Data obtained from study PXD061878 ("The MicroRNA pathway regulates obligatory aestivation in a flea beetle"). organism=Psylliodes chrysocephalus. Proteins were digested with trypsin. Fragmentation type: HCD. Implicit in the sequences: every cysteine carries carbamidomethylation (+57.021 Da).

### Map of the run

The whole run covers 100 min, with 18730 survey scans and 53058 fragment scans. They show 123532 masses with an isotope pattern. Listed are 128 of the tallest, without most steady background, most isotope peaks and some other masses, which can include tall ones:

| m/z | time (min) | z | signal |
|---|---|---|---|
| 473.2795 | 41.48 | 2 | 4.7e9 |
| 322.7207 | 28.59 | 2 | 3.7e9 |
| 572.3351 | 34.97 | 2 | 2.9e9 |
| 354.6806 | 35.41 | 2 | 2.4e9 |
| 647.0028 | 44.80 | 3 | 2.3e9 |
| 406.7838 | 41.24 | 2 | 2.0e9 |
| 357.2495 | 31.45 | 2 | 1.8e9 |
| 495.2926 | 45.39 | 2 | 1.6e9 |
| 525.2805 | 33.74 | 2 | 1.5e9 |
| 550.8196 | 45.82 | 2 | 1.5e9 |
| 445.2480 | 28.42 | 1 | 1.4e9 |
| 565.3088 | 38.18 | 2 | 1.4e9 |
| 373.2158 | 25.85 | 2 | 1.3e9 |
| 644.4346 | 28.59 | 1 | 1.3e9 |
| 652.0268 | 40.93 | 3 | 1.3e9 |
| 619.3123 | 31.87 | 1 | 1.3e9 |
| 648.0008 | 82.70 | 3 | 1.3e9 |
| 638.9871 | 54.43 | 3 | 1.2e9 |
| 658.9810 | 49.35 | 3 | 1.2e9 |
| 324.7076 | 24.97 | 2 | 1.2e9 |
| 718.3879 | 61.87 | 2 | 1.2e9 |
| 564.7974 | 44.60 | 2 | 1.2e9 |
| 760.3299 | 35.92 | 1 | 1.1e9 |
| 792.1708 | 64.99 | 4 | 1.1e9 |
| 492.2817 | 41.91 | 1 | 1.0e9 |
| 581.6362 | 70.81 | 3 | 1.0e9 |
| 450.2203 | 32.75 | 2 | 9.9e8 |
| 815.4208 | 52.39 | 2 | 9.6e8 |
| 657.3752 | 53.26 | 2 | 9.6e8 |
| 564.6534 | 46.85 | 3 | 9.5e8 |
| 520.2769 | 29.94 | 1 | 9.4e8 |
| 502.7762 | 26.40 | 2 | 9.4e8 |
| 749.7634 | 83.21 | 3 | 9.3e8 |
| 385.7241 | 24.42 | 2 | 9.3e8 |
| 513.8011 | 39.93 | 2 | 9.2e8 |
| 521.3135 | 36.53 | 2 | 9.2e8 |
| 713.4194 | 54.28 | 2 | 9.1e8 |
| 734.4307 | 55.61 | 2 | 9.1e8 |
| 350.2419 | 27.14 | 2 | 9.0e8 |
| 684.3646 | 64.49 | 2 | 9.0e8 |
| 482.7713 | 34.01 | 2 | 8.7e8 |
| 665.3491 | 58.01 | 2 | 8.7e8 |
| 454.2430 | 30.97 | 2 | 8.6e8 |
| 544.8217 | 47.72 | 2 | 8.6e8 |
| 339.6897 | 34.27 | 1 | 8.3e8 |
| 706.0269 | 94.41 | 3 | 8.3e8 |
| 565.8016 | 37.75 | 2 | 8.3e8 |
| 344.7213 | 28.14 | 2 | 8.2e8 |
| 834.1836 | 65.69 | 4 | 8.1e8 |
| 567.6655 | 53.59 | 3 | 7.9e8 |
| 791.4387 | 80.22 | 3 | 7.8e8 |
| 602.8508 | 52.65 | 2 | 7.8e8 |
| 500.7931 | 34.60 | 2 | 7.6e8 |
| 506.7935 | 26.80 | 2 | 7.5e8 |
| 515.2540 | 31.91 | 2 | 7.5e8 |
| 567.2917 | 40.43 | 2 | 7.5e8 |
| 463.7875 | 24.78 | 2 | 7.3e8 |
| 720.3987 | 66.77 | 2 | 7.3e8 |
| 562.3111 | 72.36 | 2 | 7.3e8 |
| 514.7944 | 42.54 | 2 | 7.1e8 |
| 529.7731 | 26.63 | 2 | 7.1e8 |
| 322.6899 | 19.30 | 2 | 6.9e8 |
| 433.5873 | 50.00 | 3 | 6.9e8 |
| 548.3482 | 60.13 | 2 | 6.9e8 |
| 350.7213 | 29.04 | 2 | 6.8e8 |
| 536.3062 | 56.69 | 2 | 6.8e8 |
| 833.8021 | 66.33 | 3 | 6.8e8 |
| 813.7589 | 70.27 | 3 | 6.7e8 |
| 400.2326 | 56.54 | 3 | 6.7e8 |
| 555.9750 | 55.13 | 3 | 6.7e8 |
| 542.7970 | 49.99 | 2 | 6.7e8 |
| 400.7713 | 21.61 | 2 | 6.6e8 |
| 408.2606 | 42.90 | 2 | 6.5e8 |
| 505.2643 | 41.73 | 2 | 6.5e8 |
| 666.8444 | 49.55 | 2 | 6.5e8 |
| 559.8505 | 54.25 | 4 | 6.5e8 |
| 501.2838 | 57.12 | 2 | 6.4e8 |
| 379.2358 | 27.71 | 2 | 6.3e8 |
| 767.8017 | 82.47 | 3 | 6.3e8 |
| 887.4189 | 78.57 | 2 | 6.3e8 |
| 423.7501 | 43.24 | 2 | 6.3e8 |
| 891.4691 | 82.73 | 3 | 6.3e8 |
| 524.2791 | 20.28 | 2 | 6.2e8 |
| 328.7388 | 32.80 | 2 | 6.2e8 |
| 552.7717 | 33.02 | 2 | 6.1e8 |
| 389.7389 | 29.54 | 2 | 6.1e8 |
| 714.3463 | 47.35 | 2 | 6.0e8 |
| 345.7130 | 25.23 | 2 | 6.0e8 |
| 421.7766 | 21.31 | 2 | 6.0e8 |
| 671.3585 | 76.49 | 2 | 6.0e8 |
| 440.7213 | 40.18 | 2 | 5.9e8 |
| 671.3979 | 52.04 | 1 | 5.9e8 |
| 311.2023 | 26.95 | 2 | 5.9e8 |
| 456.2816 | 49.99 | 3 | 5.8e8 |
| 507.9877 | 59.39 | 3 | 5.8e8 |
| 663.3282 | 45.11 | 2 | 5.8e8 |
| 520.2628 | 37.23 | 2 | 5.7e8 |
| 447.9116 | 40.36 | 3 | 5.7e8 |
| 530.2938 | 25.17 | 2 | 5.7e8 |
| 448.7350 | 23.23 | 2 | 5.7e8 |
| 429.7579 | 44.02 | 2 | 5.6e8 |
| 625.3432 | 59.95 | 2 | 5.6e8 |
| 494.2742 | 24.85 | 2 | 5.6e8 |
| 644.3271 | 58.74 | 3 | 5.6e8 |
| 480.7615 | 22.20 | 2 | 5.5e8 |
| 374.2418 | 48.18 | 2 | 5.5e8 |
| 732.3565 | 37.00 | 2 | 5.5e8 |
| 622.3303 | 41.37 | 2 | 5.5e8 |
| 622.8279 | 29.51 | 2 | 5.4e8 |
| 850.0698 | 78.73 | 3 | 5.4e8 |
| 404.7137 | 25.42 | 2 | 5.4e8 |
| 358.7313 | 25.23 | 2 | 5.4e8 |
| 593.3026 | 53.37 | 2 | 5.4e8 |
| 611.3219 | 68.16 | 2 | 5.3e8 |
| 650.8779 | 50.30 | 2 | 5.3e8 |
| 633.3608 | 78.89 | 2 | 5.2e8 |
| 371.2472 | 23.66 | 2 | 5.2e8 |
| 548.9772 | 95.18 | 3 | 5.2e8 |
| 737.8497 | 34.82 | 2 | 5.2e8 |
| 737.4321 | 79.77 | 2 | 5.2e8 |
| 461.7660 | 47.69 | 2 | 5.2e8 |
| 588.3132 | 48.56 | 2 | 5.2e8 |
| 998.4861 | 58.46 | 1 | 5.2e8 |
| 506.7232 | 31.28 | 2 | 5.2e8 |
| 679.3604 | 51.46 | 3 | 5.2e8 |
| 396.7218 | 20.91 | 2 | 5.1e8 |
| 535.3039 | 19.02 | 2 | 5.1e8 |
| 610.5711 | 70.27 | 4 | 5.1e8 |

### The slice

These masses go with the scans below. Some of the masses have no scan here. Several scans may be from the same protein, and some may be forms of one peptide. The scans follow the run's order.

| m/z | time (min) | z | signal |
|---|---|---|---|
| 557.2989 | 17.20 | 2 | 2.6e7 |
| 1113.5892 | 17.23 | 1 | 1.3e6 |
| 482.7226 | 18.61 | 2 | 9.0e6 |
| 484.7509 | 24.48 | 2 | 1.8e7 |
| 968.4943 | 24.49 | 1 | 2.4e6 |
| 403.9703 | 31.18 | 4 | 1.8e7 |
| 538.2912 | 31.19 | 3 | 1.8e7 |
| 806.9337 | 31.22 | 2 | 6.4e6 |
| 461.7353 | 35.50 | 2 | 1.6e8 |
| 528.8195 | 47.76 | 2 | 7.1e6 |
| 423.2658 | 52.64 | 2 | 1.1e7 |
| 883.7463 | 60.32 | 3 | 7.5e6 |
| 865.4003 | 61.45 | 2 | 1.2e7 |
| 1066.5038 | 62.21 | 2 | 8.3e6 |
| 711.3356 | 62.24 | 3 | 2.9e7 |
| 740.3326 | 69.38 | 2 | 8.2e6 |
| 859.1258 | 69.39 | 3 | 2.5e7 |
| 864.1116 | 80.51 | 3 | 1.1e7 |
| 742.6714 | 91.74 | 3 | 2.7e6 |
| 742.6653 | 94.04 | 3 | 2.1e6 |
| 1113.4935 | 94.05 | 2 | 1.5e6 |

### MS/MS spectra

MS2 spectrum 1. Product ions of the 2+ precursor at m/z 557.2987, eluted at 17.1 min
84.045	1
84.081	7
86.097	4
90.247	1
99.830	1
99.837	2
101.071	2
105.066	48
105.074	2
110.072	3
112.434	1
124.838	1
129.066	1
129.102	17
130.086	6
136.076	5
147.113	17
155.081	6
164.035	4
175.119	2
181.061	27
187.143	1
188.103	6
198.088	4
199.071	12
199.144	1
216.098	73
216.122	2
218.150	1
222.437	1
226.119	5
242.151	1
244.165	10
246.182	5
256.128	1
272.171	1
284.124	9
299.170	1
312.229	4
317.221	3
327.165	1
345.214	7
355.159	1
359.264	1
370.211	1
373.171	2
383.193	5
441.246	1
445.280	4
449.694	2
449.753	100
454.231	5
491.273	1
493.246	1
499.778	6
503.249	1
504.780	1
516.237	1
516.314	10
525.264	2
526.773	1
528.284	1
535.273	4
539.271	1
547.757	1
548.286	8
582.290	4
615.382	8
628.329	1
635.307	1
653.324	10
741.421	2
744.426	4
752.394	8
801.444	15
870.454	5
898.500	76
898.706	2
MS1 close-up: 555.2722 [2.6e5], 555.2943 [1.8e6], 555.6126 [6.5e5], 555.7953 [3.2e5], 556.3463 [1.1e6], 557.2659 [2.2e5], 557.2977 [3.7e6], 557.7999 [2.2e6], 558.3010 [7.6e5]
Annotated peaks:
147.113  y1
246.182  y2
317.221  y3
445.280  y4
516.314  y5
615.382  y6
744.426  y7
801.444  y8
898.500  y9
449.753  y9(2+)
216.098  b2
129.102  y1-H2O
130.086  y1-NH3
504.780  y10-H2O(2+)
198.088  b2-H2O
199.071  b2-NH3
188.103  a2
155.081  int PG
226.119  int QP
284.124  int PGE
299.170  int VAQ
370.211  int VAQA
383.193  int PGEV
454.231  int PGEVA
582.290  int PGEVAQ
84.045  imm(E-H2O)
84.081  imm(K-NH3)
101.071  imm(Q)
Ranked matches:
* SQPGEVAQAVK	0.99

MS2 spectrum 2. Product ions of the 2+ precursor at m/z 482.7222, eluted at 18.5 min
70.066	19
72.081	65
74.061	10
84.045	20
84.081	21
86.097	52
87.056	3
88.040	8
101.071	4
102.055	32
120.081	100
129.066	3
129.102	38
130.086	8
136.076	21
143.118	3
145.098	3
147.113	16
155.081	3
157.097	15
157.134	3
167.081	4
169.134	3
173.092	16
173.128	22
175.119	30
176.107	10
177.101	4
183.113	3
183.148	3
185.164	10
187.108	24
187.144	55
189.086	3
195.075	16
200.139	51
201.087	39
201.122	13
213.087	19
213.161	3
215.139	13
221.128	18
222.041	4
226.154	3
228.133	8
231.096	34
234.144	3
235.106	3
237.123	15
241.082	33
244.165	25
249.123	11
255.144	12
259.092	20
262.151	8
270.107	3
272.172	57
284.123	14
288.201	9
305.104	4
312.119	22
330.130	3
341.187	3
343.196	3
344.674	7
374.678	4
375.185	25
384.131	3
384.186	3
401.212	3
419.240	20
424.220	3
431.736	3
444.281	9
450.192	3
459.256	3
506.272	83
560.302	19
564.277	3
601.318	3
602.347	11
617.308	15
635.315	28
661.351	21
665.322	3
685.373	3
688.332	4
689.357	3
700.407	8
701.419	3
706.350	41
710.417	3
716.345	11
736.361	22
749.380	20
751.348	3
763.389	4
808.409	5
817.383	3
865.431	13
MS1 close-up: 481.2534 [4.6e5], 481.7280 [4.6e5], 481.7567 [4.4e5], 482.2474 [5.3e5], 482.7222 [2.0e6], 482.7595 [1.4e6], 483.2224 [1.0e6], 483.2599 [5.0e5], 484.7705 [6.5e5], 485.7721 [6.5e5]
Annotated peaks:
175.119  y1
272.172  y2
419.240  y3
506.272  y4
635.315  y5
706.350  y6
259.092  b2
330.130  b3
255.144  y2-NH3
617.308  y5-H2O
344.674  y6-H2O(2+)
817.383  y7-H2O
241.082  b2-H2O
312.119  b3-H2O
102.055  a1
231.096  a2
70.066  imm(P)
84.045  imm(E-H2O)
120.081  imm(F)
Ranked matches:
* EEAESFPR	0.95

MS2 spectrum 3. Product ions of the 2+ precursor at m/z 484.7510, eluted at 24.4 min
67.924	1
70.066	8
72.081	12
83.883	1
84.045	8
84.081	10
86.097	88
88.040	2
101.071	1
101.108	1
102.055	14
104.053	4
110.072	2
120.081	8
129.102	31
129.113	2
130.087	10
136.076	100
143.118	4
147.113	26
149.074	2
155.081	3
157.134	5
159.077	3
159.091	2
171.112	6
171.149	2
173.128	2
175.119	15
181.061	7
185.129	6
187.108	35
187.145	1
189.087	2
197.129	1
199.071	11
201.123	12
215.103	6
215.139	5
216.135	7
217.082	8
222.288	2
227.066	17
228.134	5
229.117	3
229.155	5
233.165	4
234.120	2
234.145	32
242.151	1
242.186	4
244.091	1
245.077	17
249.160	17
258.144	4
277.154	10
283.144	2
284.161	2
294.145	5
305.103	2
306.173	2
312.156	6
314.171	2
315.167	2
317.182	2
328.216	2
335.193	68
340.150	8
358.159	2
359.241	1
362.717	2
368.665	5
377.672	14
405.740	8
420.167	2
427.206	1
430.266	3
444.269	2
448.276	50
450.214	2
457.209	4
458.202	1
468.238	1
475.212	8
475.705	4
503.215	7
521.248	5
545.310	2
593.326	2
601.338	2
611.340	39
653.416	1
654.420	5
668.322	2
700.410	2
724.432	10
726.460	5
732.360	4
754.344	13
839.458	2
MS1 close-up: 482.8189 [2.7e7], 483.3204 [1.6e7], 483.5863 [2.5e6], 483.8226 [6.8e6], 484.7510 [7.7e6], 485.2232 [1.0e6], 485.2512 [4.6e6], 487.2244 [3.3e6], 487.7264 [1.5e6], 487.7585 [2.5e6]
Annotated peaks:
147.113  y1
234.145  y2
335.193  y3
448.276  y4
611.340  y5
306.173  y5(2+)
362.717  y6(2+)
839.458  y7
245.077  b2
358.159  b3
129.102  y1-H2O
130.087  y1-NH3
216.135  y2-H2O
317.182  y3-H2O
430.266  y4-H2O
593.326  y5-H2O
227.066  b2-H2O
340.150  b3-H2O
503.215  b4-H2O
102.055  a1
217.082  a2
187.145  int IT-CO
189.087  int TS
197.129  int IT-H2O
201.123  int DL-CO
215.139  int IT
229.117  int DL
249.160  int LY-CO
277.154  int LY
84.045  imm(E-H2O)
84.081  imm(K-NH3)
86.097  imm(L/I)
88.040  imm(D)
101.108  imm(K)
136.076  imm(Y)
Ranked matches:
* EDLYITSK	0.98

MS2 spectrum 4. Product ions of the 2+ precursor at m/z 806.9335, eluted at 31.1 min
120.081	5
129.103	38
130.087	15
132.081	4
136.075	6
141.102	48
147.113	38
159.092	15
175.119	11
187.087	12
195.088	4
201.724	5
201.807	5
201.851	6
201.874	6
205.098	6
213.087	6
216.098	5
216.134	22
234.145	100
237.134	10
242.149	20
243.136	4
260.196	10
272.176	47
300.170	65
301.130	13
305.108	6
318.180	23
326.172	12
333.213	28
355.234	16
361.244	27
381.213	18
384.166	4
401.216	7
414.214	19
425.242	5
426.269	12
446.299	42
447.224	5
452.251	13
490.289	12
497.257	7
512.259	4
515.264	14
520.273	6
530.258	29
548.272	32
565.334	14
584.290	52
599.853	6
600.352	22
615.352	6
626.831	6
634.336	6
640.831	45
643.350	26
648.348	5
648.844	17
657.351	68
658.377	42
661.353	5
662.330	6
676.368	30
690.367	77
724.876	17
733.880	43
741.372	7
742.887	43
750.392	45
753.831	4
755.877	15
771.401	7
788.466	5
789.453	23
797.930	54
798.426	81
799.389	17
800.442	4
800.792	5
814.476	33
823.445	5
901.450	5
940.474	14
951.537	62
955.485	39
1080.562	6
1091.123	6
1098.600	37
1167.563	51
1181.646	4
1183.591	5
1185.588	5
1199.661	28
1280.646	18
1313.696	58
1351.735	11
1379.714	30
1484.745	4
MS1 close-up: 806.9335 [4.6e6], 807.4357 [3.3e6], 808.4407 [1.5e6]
Annotated peaks:
147.113  y1
234.145  y2
333.213  y3
446.299  y4
658.377  y6
814.476  y7
951.537  y8
1098.600  y9
1199.661  y10
1313.696  y11
657.351  y11(2+)
750.392  y12(2+)
300.170  b2
414.214  b3
515.264  b4
662.330  b5
799.389  b6
955.485  b7
1167.563  b9
584.290  b9(2+)
1280.646  b10
640.831  b10(2+)
1379.714  b11
690.367  b11(2+)
733.880  b12(2+)
129.103  y1-H2O
130.087  y1-NH3
216.134  y2-H2O
1181.646  y10-H2O
648.348  y11-H2O(2+)
648.844  y11-NH3(2+)
724.876  b12-H2O(2+)
272.176  a2
634.336  a5
1351.735  a11
797.930  prec-H2O(2+)
798.426  prec-NH3(2+)
213.087  int PD
216.098  int NT
301.130  int WN
326.172  int PDL
425.242  int PDLV
120.081  imm(F)
159.092  imm(W)
Ranked matches:
* LWNTFHRPDLVSK	0.99

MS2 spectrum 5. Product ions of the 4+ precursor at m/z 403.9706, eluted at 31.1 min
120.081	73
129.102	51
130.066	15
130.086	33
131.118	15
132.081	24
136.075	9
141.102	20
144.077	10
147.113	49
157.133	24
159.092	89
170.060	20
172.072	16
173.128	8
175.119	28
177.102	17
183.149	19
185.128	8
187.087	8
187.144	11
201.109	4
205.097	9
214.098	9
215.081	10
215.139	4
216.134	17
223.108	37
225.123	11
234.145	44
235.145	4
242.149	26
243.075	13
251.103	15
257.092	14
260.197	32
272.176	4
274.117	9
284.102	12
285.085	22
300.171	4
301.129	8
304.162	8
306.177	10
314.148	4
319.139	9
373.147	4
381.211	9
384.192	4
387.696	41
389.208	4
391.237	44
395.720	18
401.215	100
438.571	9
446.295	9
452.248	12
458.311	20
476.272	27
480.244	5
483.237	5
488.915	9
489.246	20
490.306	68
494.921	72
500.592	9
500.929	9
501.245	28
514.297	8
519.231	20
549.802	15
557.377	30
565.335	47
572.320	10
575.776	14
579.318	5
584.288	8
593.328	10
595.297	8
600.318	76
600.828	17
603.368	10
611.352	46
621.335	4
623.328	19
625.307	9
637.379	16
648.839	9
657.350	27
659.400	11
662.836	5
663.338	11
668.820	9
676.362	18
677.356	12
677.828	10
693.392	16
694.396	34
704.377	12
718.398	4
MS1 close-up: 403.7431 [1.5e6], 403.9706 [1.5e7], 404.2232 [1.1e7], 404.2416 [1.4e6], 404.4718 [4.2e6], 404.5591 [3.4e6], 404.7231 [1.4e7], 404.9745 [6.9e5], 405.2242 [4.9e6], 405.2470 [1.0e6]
The same neutral mass as scan 4, at another charge and at about the same time. Shared peaks include that scan's b2, b9(2+), y1, y2, y4 and y11(2+).
Annotated peaks:
147.113  y1
234.145  y2
446.295  y4
476.272  y8(2+)
549.802  y9(2+)
657.350  y11(2+)
438.571  y11(3+)
500.592  y12(3+)
300.171  b2
584.288  b9(2+)
129.102  y1-H2O
130.086  y1-NH3
216.134  y2-H2O
215.139  y4-NH3(2+)
648.839  y11-NH3(2+)
575.776  b9-NH3(2+)
272.176  a2
120.081  imm(F)
159.092  imm(W)
500.929  y12(3+) isotope
Ranked matches:
* LWNTFHRPDLVSK	0.99
Probable second peptide in the scan: KWDAVPIPER (3+, m/z 404.22): y1 175.119, y2 304.162, y3 401.215, b4 501.245, y4 514.297, b5 600.318, y5 611.352

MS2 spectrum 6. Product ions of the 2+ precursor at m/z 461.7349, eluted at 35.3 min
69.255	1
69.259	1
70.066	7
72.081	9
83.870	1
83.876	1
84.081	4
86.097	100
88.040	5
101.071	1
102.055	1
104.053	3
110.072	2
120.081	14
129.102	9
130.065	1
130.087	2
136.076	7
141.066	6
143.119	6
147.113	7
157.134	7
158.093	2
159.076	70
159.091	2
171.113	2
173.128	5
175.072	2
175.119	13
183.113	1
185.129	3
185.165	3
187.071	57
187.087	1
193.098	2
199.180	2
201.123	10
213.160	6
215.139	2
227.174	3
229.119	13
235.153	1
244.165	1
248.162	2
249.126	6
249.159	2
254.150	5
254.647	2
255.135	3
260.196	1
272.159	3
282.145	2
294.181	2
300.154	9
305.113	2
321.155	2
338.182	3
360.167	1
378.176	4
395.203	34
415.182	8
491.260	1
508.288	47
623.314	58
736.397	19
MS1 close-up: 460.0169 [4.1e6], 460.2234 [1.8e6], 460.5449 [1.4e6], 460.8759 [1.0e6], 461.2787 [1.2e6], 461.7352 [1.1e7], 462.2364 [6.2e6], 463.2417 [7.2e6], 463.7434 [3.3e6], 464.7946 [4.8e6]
Annotated peaks:
175.119  y1
338.182  y2
395.203  y3
508.288  y4
254.647  y4(2+)
623.314  y5
736.397  y6
187.071  b2
300.154  b3
415.182  b4
158.093  y1-NH3
321.155  y2-NH3
378.176  y3-NH3
491.260  y4-NH3
282.145  b3-H2O
88.040  a1
159.076  a2
272.159  a3
143.119  int IG-CO
157.134  int AL-CO
171.113  int IG
185.129  int AL
201.123  int LD-CO
229.119  int LD
86.097  imm(L/I)
136.076  imm(Y)
Ranked matches:
* DALDIGYR	0.50
* DAIDIGYR	0.50
I/L variants: identical fragment masses.

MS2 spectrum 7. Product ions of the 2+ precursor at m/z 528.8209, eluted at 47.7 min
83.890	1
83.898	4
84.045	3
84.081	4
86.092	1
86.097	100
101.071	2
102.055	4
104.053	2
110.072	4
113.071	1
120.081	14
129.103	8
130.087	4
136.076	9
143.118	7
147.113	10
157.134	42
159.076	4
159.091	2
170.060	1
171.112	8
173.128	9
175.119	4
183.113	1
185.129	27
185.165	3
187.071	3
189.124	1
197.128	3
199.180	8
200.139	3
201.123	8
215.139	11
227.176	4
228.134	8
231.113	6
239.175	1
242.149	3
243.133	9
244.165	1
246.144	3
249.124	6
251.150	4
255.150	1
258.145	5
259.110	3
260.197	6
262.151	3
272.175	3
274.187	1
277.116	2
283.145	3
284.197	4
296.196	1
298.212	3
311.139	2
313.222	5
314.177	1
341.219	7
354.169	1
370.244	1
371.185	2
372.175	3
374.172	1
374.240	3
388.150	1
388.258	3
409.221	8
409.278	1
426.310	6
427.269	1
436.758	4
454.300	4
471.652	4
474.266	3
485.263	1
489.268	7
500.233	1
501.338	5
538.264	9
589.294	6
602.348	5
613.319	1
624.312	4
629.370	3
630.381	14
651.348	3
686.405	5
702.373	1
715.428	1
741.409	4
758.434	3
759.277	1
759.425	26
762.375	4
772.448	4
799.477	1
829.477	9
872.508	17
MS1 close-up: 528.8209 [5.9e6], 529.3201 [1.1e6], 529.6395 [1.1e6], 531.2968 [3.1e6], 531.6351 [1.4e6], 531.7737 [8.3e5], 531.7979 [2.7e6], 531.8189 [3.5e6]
Annotated peaks:
147.113  y1
260.197  y2
686.405  y6
201.123  b2
258.145  b3
129.103  y1-H2O
130.087  y1-NH3
183.113  b2-H2O
173.128  a2
284.197  int IGI
84.045  imm(E-H2O)
84.081  imm(K-NH3)
86.097  imm(L/I)
102.055  imm(E)
Ranked matches:
* SIGIPSEILK	0.30

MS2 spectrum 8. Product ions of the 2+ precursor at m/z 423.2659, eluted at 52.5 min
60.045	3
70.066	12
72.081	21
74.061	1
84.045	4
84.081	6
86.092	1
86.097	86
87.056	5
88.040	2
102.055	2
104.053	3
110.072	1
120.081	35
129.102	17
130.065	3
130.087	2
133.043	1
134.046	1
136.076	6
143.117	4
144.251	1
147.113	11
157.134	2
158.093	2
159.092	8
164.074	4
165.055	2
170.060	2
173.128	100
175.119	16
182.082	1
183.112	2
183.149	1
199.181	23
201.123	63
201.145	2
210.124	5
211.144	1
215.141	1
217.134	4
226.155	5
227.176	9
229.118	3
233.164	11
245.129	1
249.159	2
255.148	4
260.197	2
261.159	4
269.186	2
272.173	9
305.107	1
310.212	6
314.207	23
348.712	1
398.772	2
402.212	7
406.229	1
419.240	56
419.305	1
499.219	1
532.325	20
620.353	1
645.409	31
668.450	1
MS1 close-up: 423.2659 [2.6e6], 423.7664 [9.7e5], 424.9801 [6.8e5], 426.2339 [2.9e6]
Annotated peaks:
175.119  y1
419.240  y3
532.325  y4
645.409  y5
201.123  b2
314.207  b3
158.093  y1-NH3
402.212  y3-NH3
183.112  b2-H2O
60.045  a1
173.128  a2
183.149  int IP-CO
199.181  int IL-CO
211.144  int IP
217.134  int PF-CO
227.176  int IL
245.129  int PF
70.066  imm(P)
86.097  imm(L/I)
120.081  imm(F)
Ranked matches:
* SILIPFR	0.85

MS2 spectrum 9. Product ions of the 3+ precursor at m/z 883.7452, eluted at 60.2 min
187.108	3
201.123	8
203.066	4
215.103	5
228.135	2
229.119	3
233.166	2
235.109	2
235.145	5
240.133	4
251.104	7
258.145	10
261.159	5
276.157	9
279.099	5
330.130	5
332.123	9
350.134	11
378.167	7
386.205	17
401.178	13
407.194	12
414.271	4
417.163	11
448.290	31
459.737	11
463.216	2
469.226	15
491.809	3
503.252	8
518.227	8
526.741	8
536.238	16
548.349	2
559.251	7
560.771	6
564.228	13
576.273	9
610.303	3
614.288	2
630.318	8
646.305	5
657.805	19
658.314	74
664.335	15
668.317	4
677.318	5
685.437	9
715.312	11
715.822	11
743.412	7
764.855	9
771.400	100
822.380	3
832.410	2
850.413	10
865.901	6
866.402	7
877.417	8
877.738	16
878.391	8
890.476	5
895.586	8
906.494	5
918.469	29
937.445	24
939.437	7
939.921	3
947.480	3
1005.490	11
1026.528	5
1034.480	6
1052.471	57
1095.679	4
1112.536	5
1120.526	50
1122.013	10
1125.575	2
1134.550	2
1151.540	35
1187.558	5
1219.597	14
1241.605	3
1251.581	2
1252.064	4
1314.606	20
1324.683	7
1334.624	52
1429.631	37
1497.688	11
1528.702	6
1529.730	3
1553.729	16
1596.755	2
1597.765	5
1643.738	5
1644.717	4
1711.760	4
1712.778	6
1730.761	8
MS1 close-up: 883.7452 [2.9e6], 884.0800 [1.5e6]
Annotated peaks:
276.157  y2
407.194  y3
536.238  y4
664.335  y5
850.413  y6
937.445  y7
469.226  y7(2+)
1052.471  y8
526.741  y8(2+)
1151.540  y9
576.273  y9(2+)
1314.606  y10
657.805  y10(2+)
1429.631  y11
715.312  y11(2+)
1528.702  y12
764.855  y12(2+)
1643.738  y13
1730.761  y14
401.178  b3
559.251  b5
658.314  b6
771.400  b7
386.205  b7(2+)
918.469  b8
459.737  b8(2+)
1005.490  b9
503.252  b9(2+)
1120.526  b10
560.771  b10(2+)
1219.597  b11
610.303  b11(2+)
1334.624  b12
1497.688  b13
1596.755  b14
258.145  y2-H2O
518.227  y4-H2O
832.410  y6-H2O
630.318  a6
890.476  a8
877.417  prec-H2O(3+)
877.738  prec-NH3(3+)
187.108  int DV-CO
201.123  int TV
203.066  int SD
215.103  int DV
233.166  int IF-CO
235.109  int FS
251.104  int DY-CO
261.159  int IF
279.099  int DY
330.130  int DVD
332.123  int FSD-H2O
350.134  int FSD
378.167  int VDY
417.163  int SDVD
463.216  int IFSD
1597.765  b14 isotope
Ranked matches:
* REDGTVIFSDVDYVDSWKEMEK at M+1	0.99

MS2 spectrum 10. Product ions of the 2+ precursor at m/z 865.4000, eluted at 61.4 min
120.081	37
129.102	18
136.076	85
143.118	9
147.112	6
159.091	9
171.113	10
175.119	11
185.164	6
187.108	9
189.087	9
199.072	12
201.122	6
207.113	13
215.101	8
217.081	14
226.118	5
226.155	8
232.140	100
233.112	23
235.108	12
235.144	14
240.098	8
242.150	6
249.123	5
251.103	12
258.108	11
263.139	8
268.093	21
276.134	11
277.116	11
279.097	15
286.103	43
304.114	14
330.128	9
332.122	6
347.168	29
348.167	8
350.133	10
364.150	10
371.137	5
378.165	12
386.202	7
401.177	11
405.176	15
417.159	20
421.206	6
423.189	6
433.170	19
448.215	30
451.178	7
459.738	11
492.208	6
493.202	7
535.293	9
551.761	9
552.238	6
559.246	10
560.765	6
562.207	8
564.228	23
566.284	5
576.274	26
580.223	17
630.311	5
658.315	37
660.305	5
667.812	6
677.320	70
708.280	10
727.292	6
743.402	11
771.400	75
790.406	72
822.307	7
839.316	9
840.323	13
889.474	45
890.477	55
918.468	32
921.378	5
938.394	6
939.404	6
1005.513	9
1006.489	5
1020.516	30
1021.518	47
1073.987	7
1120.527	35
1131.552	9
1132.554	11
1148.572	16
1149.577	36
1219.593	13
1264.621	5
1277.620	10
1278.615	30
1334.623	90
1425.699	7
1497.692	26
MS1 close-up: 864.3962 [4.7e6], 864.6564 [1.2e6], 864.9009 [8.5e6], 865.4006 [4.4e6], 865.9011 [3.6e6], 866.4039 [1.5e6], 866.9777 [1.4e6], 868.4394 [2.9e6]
Annotated peaks:
233.112  y2
401.177  b3
559.246  b5
658.315  b6
771.400  b7
386.202  b7(2+)
918.468  b8
459.738  b8(2+)
1120.527  b10
560.765  b10(2+)
1219.593  b11
1334.623  b12
667.812  b12(2+)
1497.692  b13
215.101  y2-H2O
378.165  y3-H2O
551.761  b10-H2O(2+)
743.402  a7
890.477  a8
330.128  int DVD
332.122  int FSD-H2O
350.133  int FSD
417.159  int SDVD
120.081  imm(F)
136.076  imm(Y)
Ranked matches:
* REDGTVIFSDVDYVD	0.99

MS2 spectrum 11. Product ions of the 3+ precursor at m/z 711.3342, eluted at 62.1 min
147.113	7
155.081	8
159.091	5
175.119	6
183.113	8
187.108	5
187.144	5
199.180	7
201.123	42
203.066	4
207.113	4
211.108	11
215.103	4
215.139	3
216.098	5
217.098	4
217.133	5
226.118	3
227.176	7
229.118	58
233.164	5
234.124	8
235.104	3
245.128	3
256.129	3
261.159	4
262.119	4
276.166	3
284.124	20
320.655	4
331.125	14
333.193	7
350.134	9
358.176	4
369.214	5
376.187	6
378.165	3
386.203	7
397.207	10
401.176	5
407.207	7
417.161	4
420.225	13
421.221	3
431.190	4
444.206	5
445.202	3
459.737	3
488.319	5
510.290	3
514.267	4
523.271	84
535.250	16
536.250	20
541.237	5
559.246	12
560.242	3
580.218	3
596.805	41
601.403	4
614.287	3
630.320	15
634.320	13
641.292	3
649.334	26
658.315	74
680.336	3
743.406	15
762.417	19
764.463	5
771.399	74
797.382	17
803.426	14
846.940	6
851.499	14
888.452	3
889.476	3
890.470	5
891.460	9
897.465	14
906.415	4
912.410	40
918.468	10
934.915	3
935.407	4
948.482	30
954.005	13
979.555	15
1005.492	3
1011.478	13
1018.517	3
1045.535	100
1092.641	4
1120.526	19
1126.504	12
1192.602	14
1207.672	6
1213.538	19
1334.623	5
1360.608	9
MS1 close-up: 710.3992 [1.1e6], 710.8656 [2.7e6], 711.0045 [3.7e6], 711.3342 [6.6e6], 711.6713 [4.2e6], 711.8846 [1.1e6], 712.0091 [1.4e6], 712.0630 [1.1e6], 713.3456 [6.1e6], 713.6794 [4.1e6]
Annotated peaks:
147.113  y1
333.193  y2
420.225  y3
535.250  y4
634.320  y5
797.382  y6
912.410  y7
1011.478  y8
1126.504  y9
1213.538  y10
1360.608  y11
401.176  b3
559.246  b5
658.315  b6
771.399  b7
386.203  b7(2+)
918.468  b8
459.737  b8(2+)
1005.492  b9
1120.526  b10
1334.623  b12
541.237  b5-H2O
641.292  b6-NH3
320.655  b6-H2O(2+)
630.320  a6
743.406  a7
890.470  a8
350.134  int FSD
378.165  int VDY
417.161  int SDVD
159.091  imm(W)
536.250  y4 isotope
Ranked matches:
* REDGTVIFSDVDYVDSWK at M+1	0.90

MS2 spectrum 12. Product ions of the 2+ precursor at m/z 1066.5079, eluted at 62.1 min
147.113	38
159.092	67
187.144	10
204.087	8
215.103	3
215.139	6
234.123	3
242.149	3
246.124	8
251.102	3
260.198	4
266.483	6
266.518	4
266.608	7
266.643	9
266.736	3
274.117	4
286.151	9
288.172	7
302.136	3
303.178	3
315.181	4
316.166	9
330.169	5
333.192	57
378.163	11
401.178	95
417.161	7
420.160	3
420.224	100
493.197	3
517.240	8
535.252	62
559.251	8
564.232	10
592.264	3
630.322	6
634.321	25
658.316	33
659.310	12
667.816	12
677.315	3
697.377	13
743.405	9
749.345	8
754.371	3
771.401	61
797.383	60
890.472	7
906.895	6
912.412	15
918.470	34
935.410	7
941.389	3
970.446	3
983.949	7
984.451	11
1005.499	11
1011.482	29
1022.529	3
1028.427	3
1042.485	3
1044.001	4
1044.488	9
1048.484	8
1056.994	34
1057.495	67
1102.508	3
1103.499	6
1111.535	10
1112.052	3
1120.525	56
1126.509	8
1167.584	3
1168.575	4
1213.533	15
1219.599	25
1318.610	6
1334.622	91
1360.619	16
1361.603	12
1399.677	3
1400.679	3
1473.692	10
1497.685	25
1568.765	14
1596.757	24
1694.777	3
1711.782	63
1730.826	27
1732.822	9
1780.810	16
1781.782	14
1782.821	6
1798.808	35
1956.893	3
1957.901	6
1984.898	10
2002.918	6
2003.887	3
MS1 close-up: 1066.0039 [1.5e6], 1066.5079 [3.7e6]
Annotated peaks:
147.113  y1
333.192  y2
420.224  y3
535.252  y4
634.321  y5
797.383  y6
912.412  y7
1011.482  y8
1126.509  y9
1213.533  y10
1360.619  y11
1473.692  y12
1730.826  y15
286.151  b2
401.178  b3
559.251  b5
658.316  b6
771.401  b7
918.470  b8
1005.499  b9
1120.525  b10
1219.599  b11
1334.622  b12
667.816  b12(2+)
1497.685  b13
749.345  b13(2+)
1596.757  b14
1711.782  b15
1798.808  b16
1984.898  b17
315.181  y2-H2O
316.166  y2-NH3
517.240  y4-H2O
1956.893  y17-H2O
754.371  b7-NH3
1102.508  b10-H2O
1103.499  b10-NH3
1780.810  b16-H2O
1781.782  b16-NH3
983.949  b17-H2O(2+)
630.322  a6
743.405  a7
890.472  a8
1568.765  a14
1056.994  prec-H2O(2+)
1057.495  prec-NH3(2+)
215.103  int DV
246.124  int SW-CO
274.117  int SW
302.136  int SDV
378.163  int VDY
417.161  int SDVD
493.197  int DVDY
159.092  imm(W)
984.451  b17-H2O(2+) isotope
1957.901  y17-H2O isotope
Ranked matches:
* REDGTVIFSDVDYVDSWK at M+1	0.99

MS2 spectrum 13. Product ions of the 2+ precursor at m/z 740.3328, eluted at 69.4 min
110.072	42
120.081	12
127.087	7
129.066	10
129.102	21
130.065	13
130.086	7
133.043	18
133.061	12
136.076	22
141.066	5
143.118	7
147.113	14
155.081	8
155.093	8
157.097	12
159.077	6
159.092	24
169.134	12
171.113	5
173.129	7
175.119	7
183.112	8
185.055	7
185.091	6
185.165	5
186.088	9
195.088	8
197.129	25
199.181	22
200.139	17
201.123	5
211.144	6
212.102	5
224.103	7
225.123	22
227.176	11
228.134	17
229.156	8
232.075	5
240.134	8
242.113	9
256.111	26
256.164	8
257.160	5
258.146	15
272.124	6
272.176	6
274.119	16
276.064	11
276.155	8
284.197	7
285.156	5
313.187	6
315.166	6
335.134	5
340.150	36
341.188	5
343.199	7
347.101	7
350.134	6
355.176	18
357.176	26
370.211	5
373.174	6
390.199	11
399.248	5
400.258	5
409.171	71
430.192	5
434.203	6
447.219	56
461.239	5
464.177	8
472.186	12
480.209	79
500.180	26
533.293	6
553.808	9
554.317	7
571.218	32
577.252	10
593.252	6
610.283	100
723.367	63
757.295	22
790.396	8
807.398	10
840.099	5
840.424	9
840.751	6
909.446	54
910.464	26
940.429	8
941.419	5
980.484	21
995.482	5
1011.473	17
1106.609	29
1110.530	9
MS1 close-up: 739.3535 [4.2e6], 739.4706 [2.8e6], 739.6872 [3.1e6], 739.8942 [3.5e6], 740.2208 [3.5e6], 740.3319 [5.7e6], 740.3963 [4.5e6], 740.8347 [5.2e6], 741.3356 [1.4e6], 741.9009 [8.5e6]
Annotated peaks:
147.113  y1
276.155  y2
390.199  y3
447.219  y4
610.283  y5
723.367  y6
909.446  y7
980.484  y8
225.123  b2
340.150  b3
500.180  b4
571.218  b5
757.295  b6
129.102  y1-H2O
130.086  y1-NH3
258.146  y2-H2O
373.174  y3-NH3
430.192  y4-NH3
593.252  y5-NH3
197.129  a2
472.186  a4
335.134  int YGN
347.101  int DCA
464.177  int YGNE
133.043  imm(C(cam))
136.076  imm(Y)
159.092  imm(W)
Ranked matches:
* (-17.03)-QIDCAWIYGNEK	0.99

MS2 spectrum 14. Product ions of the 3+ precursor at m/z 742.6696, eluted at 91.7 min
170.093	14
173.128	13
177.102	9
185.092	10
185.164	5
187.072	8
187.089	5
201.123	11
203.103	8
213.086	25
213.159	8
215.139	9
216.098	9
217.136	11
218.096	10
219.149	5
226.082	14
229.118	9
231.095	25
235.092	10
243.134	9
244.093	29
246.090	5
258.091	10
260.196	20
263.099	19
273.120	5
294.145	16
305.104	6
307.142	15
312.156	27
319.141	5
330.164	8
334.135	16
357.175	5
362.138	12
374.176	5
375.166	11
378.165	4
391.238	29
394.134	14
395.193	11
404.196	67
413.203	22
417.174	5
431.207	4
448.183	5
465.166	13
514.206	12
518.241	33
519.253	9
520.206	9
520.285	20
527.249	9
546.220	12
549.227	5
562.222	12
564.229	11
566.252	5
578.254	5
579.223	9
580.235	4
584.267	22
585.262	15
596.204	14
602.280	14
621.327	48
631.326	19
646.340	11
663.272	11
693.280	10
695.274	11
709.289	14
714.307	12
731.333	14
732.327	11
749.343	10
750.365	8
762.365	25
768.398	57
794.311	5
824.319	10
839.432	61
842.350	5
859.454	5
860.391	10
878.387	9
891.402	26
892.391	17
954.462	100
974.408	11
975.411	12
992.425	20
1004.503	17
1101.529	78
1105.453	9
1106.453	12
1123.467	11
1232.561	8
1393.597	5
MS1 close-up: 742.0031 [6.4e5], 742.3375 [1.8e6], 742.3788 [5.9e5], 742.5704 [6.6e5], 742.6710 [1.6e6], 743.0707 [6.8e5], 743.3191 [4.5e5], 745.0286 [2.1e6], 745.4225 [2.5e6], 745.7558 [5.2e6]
Annotated peaks:
260.196  y2
391.238  y3
520.285  y4
621.327  y5
768.398  y6
839.432  y7
954.462  y8
1101.529  y9
1232.561  y10
231.095  b2
330.164  b3
431.207  b4
602.280  b6
749.343  b7
878.387  b8
992.425  b9
1123.467  b10
213.086  b2-H2O
312.156  b3-H2O
413.203  b4-H2O
527.249  b5-H2O
584.267  b6-H2O
585.262  b6-NH3
731.333  b7-H2O
732.327  b7-NH3
860.391  b8-H2O
974.408  b9-H2O
975.411  b9-NH3
1105.453  b10-H2O
1106.453  b10-NH3
203.103  a2
173.128  int TV-CO
187.072  int DA
201.123  int TV
216.098  int TN
218.096  int NM-CO
226.082  int EN-H2O
244.093  int EN
246.090  int NM
273.120  int TNG
319.141  int NGF
362.138  int TEM
374.176  int EML
378.165  int FTE
448.183  int NGFE
Ranked matches:
* ETVTNGFENMFDAFTEMLK at M+2	0.99

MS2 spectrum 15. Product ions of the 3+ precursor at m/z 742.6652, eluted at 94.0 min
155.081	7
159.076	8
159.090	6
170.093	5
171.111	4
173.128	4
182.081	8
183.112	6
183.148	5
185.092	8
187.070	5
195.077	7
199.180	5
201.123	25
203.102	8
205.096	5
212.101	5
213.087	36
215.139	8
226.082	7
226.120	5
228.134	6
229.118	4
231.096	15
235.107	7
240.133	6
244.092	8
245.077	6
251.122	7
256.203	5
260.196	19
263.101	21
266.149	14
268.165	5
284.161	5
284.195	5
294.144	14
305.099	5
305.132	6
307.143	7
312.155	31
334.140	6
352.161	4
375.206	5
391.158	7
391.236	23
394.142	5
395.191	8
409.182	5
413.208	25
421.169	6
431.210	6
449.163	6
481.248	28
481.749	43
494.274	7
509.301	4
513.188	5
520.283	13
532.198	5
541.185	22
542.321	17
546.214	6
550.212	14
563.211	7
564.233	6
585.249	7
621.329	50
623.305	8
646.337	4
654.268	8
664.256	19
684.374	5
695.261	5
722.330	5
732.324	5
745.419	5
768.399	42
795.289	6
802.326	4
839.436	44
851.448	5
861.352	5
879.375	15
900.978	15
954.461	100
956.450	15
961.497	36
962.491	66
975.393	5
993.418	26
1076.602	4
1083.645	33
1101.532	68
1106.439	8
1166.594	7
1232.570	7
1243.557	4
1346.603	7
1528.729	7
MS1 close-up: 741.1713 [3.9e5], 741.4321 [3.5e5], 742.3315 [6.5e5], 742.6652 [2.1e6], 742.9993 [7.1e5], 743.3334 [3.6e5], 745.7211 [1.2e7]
Annotated peaks:
260.196  y2
391.236  y3
520.283  y4
621.329  y5
768.399  y6
839.436  y7
954.461  y8
1101.532  y9
1232.570  y10
1346.603  y11
231.096  b2
431.210  b4
879.375  b8
993.418  b9
213.087  b2-H2O
312.155  b3-H2O
413.208  b4-H2O
585.249  b6-H2O
732.324  b7-H2O
861.352  b8-H2O
975.393  b9-H2O
1106.439  b10-H2O
203.102  a2
159.076  int DA-CO
173.128  int TV-CO
183.112  int TV-H2O
187.070  int DA
201.123  int TV
205.096  int GF
226.082  int EN-H2O
235.107  int FD-CO
244.092  int EN
263.101  int FD
334.140  int GFE
394.142  int MFD
Ranked matches:
* ETVTN(+0.98)GFENMFDAFTEMLK at M+1	0.90

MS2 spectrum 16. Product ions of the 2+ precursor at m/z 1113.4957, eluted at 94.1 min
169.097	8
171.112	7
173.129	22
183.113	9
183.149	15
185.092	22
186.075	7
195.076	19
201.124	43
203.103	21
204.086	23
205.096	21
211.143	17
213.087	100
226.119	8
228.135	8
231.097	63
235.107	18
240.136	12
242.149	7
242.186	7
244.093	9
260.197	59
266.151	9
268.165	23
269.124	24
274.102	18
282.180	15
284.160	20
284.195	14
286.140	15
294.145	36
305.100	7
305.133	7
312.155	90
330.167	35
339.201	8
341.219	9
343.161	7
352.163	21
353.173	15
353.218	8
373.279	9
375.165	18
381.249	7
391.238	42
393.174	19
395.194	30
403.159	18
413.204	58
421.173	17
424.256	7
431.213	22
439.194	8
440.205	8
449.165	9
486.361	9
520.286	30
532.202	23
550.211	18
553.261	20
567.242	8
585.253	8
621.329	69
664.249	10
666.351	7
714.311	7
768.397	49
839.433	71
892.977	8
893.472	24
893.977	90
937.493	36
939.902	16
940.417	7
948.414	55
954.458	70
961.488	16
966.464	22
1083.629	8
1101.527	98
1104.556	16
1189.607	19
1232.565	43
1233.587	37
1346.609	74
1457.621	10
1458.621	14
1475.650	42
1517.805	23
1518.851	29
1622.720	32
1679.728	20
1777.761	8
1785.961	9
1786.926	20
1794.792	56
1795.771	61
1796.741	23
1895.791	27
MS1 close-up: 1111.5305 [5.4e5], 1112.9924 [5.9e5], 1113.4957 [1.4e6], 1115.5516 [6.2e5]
Annotated peaks:
260.197  y2
391.238  y3
520.286  y4
621.329  y5
768.397  y6
839.433  y7
954.458  y8
1101.527  y9
1232.565  y10
1346.609  y11
1475.650  y12
1622.720  y13
1679.728  y14
1794.792  y15
1895.791  y16
948.414  y16(2+)
231.097  b2
330.167  b3
431.213  b4
242.186  y2-H2O
1457.621  y12-H2O
1458.621  y12-NH3
1777.761  y15-NH3
939.902  y16-NH3(2+)
213.087  b2-H2O
312.155  b3-H2O
413.204  b4-H2O
585.253  b6-H2O
203.103  a2
173.129  int TV-CO
183.113  int TV-H2O
201.124  int TV
205.096  int GF
244.093  int EN
274.102  int TN(+0.98)G
421.173  int TN(+0.98)GF
449.165  int N(+0.98)GFE
Ranked matches:
* ETVTN(+0.98)GFENMFDAFTEMLK at M+1	0.90

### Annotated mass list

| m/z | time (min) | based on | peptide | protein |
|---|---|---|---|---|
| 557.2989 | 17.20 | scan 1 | SQPGEVAQAVK | NADP-dependent oxidoreductase domain-containing protein (A0A9P0GD85) |
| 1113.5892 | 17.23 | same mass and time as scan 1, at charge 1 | SQPGEVAQAVK | NADP-dependent oxidoreductase domain-containing protein (A0A9P0GD85) |
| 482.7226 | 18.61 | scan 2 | EEAESFPR | NADP-dependent oxidoreductase domain-containing protein (A0A9P0GD85) |
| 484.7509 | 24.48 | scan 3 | EDLYITSK | NADP-dependent oxidoreductase domain-containing protein (A0A9P0GD85) |
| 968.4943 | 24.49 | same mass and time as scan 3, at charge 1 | EDLYITSK | NADP-dependent oxidoreductase domain-containing protein (A0A9P0GD85) |
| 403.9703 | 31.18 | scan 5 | LWNTFHRPDLVSK | NADP-dependent oxidoreductase domain-containing protein (A0A9P0GD85) |
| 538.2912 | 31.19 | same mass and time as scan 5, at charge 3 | LWNTFHRPDLVSK | NADP-dependent oxidoreductase domain-containing protein (A0A9P0GD85) |
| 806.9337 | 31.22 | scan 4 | LWNTFHRPDLVSK | NADP-dependent oxidoreductase domain-containing protein (A0A9P0GD85) |
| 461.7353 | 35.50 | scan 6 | DALDIGYR (I or L uncertain) | NADP-dependent oxidoreductase domain-containing protein (A0A9P0GD85) |
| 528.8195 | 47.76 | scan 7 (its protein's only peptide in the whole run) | SIGIPSEILK (only a guess) | ABC-type xenobiotic transporter (A0A9P0CFG2), if the peptide is right (rests on one peptide) |
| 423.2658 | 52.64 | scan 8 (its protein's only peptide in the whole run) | SILIPFR | Double jelly roll-like domain-containing protein (A0A9P0GG62) (rests on one peptide) |
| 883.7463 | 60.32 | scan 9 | REDGTVIFSDVDYVDSWKEMEK at M+1 | NADP-dependent oxidoreductase domain-containing protein (A0A9P0GD85) |
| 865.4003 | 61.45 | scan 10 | REDGTVIFSDVDYVD | NADP-dependent oxidoreductase domain-containing protein (A0A9P0GD85) |
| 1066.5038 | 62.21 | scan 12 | REDGTVIFSDVDYVDSWK at M+1 | NADP-dependent oxidoreductase domain-containing protein (A0A9P0GD85) |
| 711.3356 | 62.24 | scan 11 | REDGTVIFSDVDYVDSWK at M+1 | NADP-dependent oxidoreductase domain-containing protein (A0A9P0GD85) |
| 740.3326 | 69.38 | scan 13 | (-17.03)-QIDCAWIYGNEK | NADP-dependent oxidoreductase domain-containing protein (A0A9P0GD85) |
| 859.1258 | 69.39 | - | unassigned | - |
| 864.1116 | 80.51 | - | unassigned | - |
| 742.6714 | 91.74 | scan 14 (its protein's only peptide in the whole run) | ETVTNGFENMFDAFTEMLK at M+2 | Prostaglandin reductase 1 (A0A9P0G3Z1) (rests on one peptide) |
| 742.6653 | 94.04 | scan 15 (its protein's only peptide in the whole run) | ETVTN(+0.98)GFENMFDAFTEMLK at M+1 | Prostaglandin reductase 1 (A0A9P0G3Z1) (rests on one peptide) |
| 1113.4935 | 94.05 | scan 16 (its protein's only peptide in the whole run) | ETVTN(+0.98)GFENMFDAFTEMLK at M+1 | Prostaglandin reductase 1 (A0A9P0G3Z1) (rests on one peptide) |

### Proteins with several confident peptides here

- Scans 1, 2, 3, 4, 5, 6, 9, 10, 11, 12 and 13: 9 peptides of NADP-dependent oxidoreductase domain-containing protein (PSYICH_LOCUS5853, A0A9P0GD85). These scans cover residues 25-55, 73-93 and 120-149 of its 309 residues.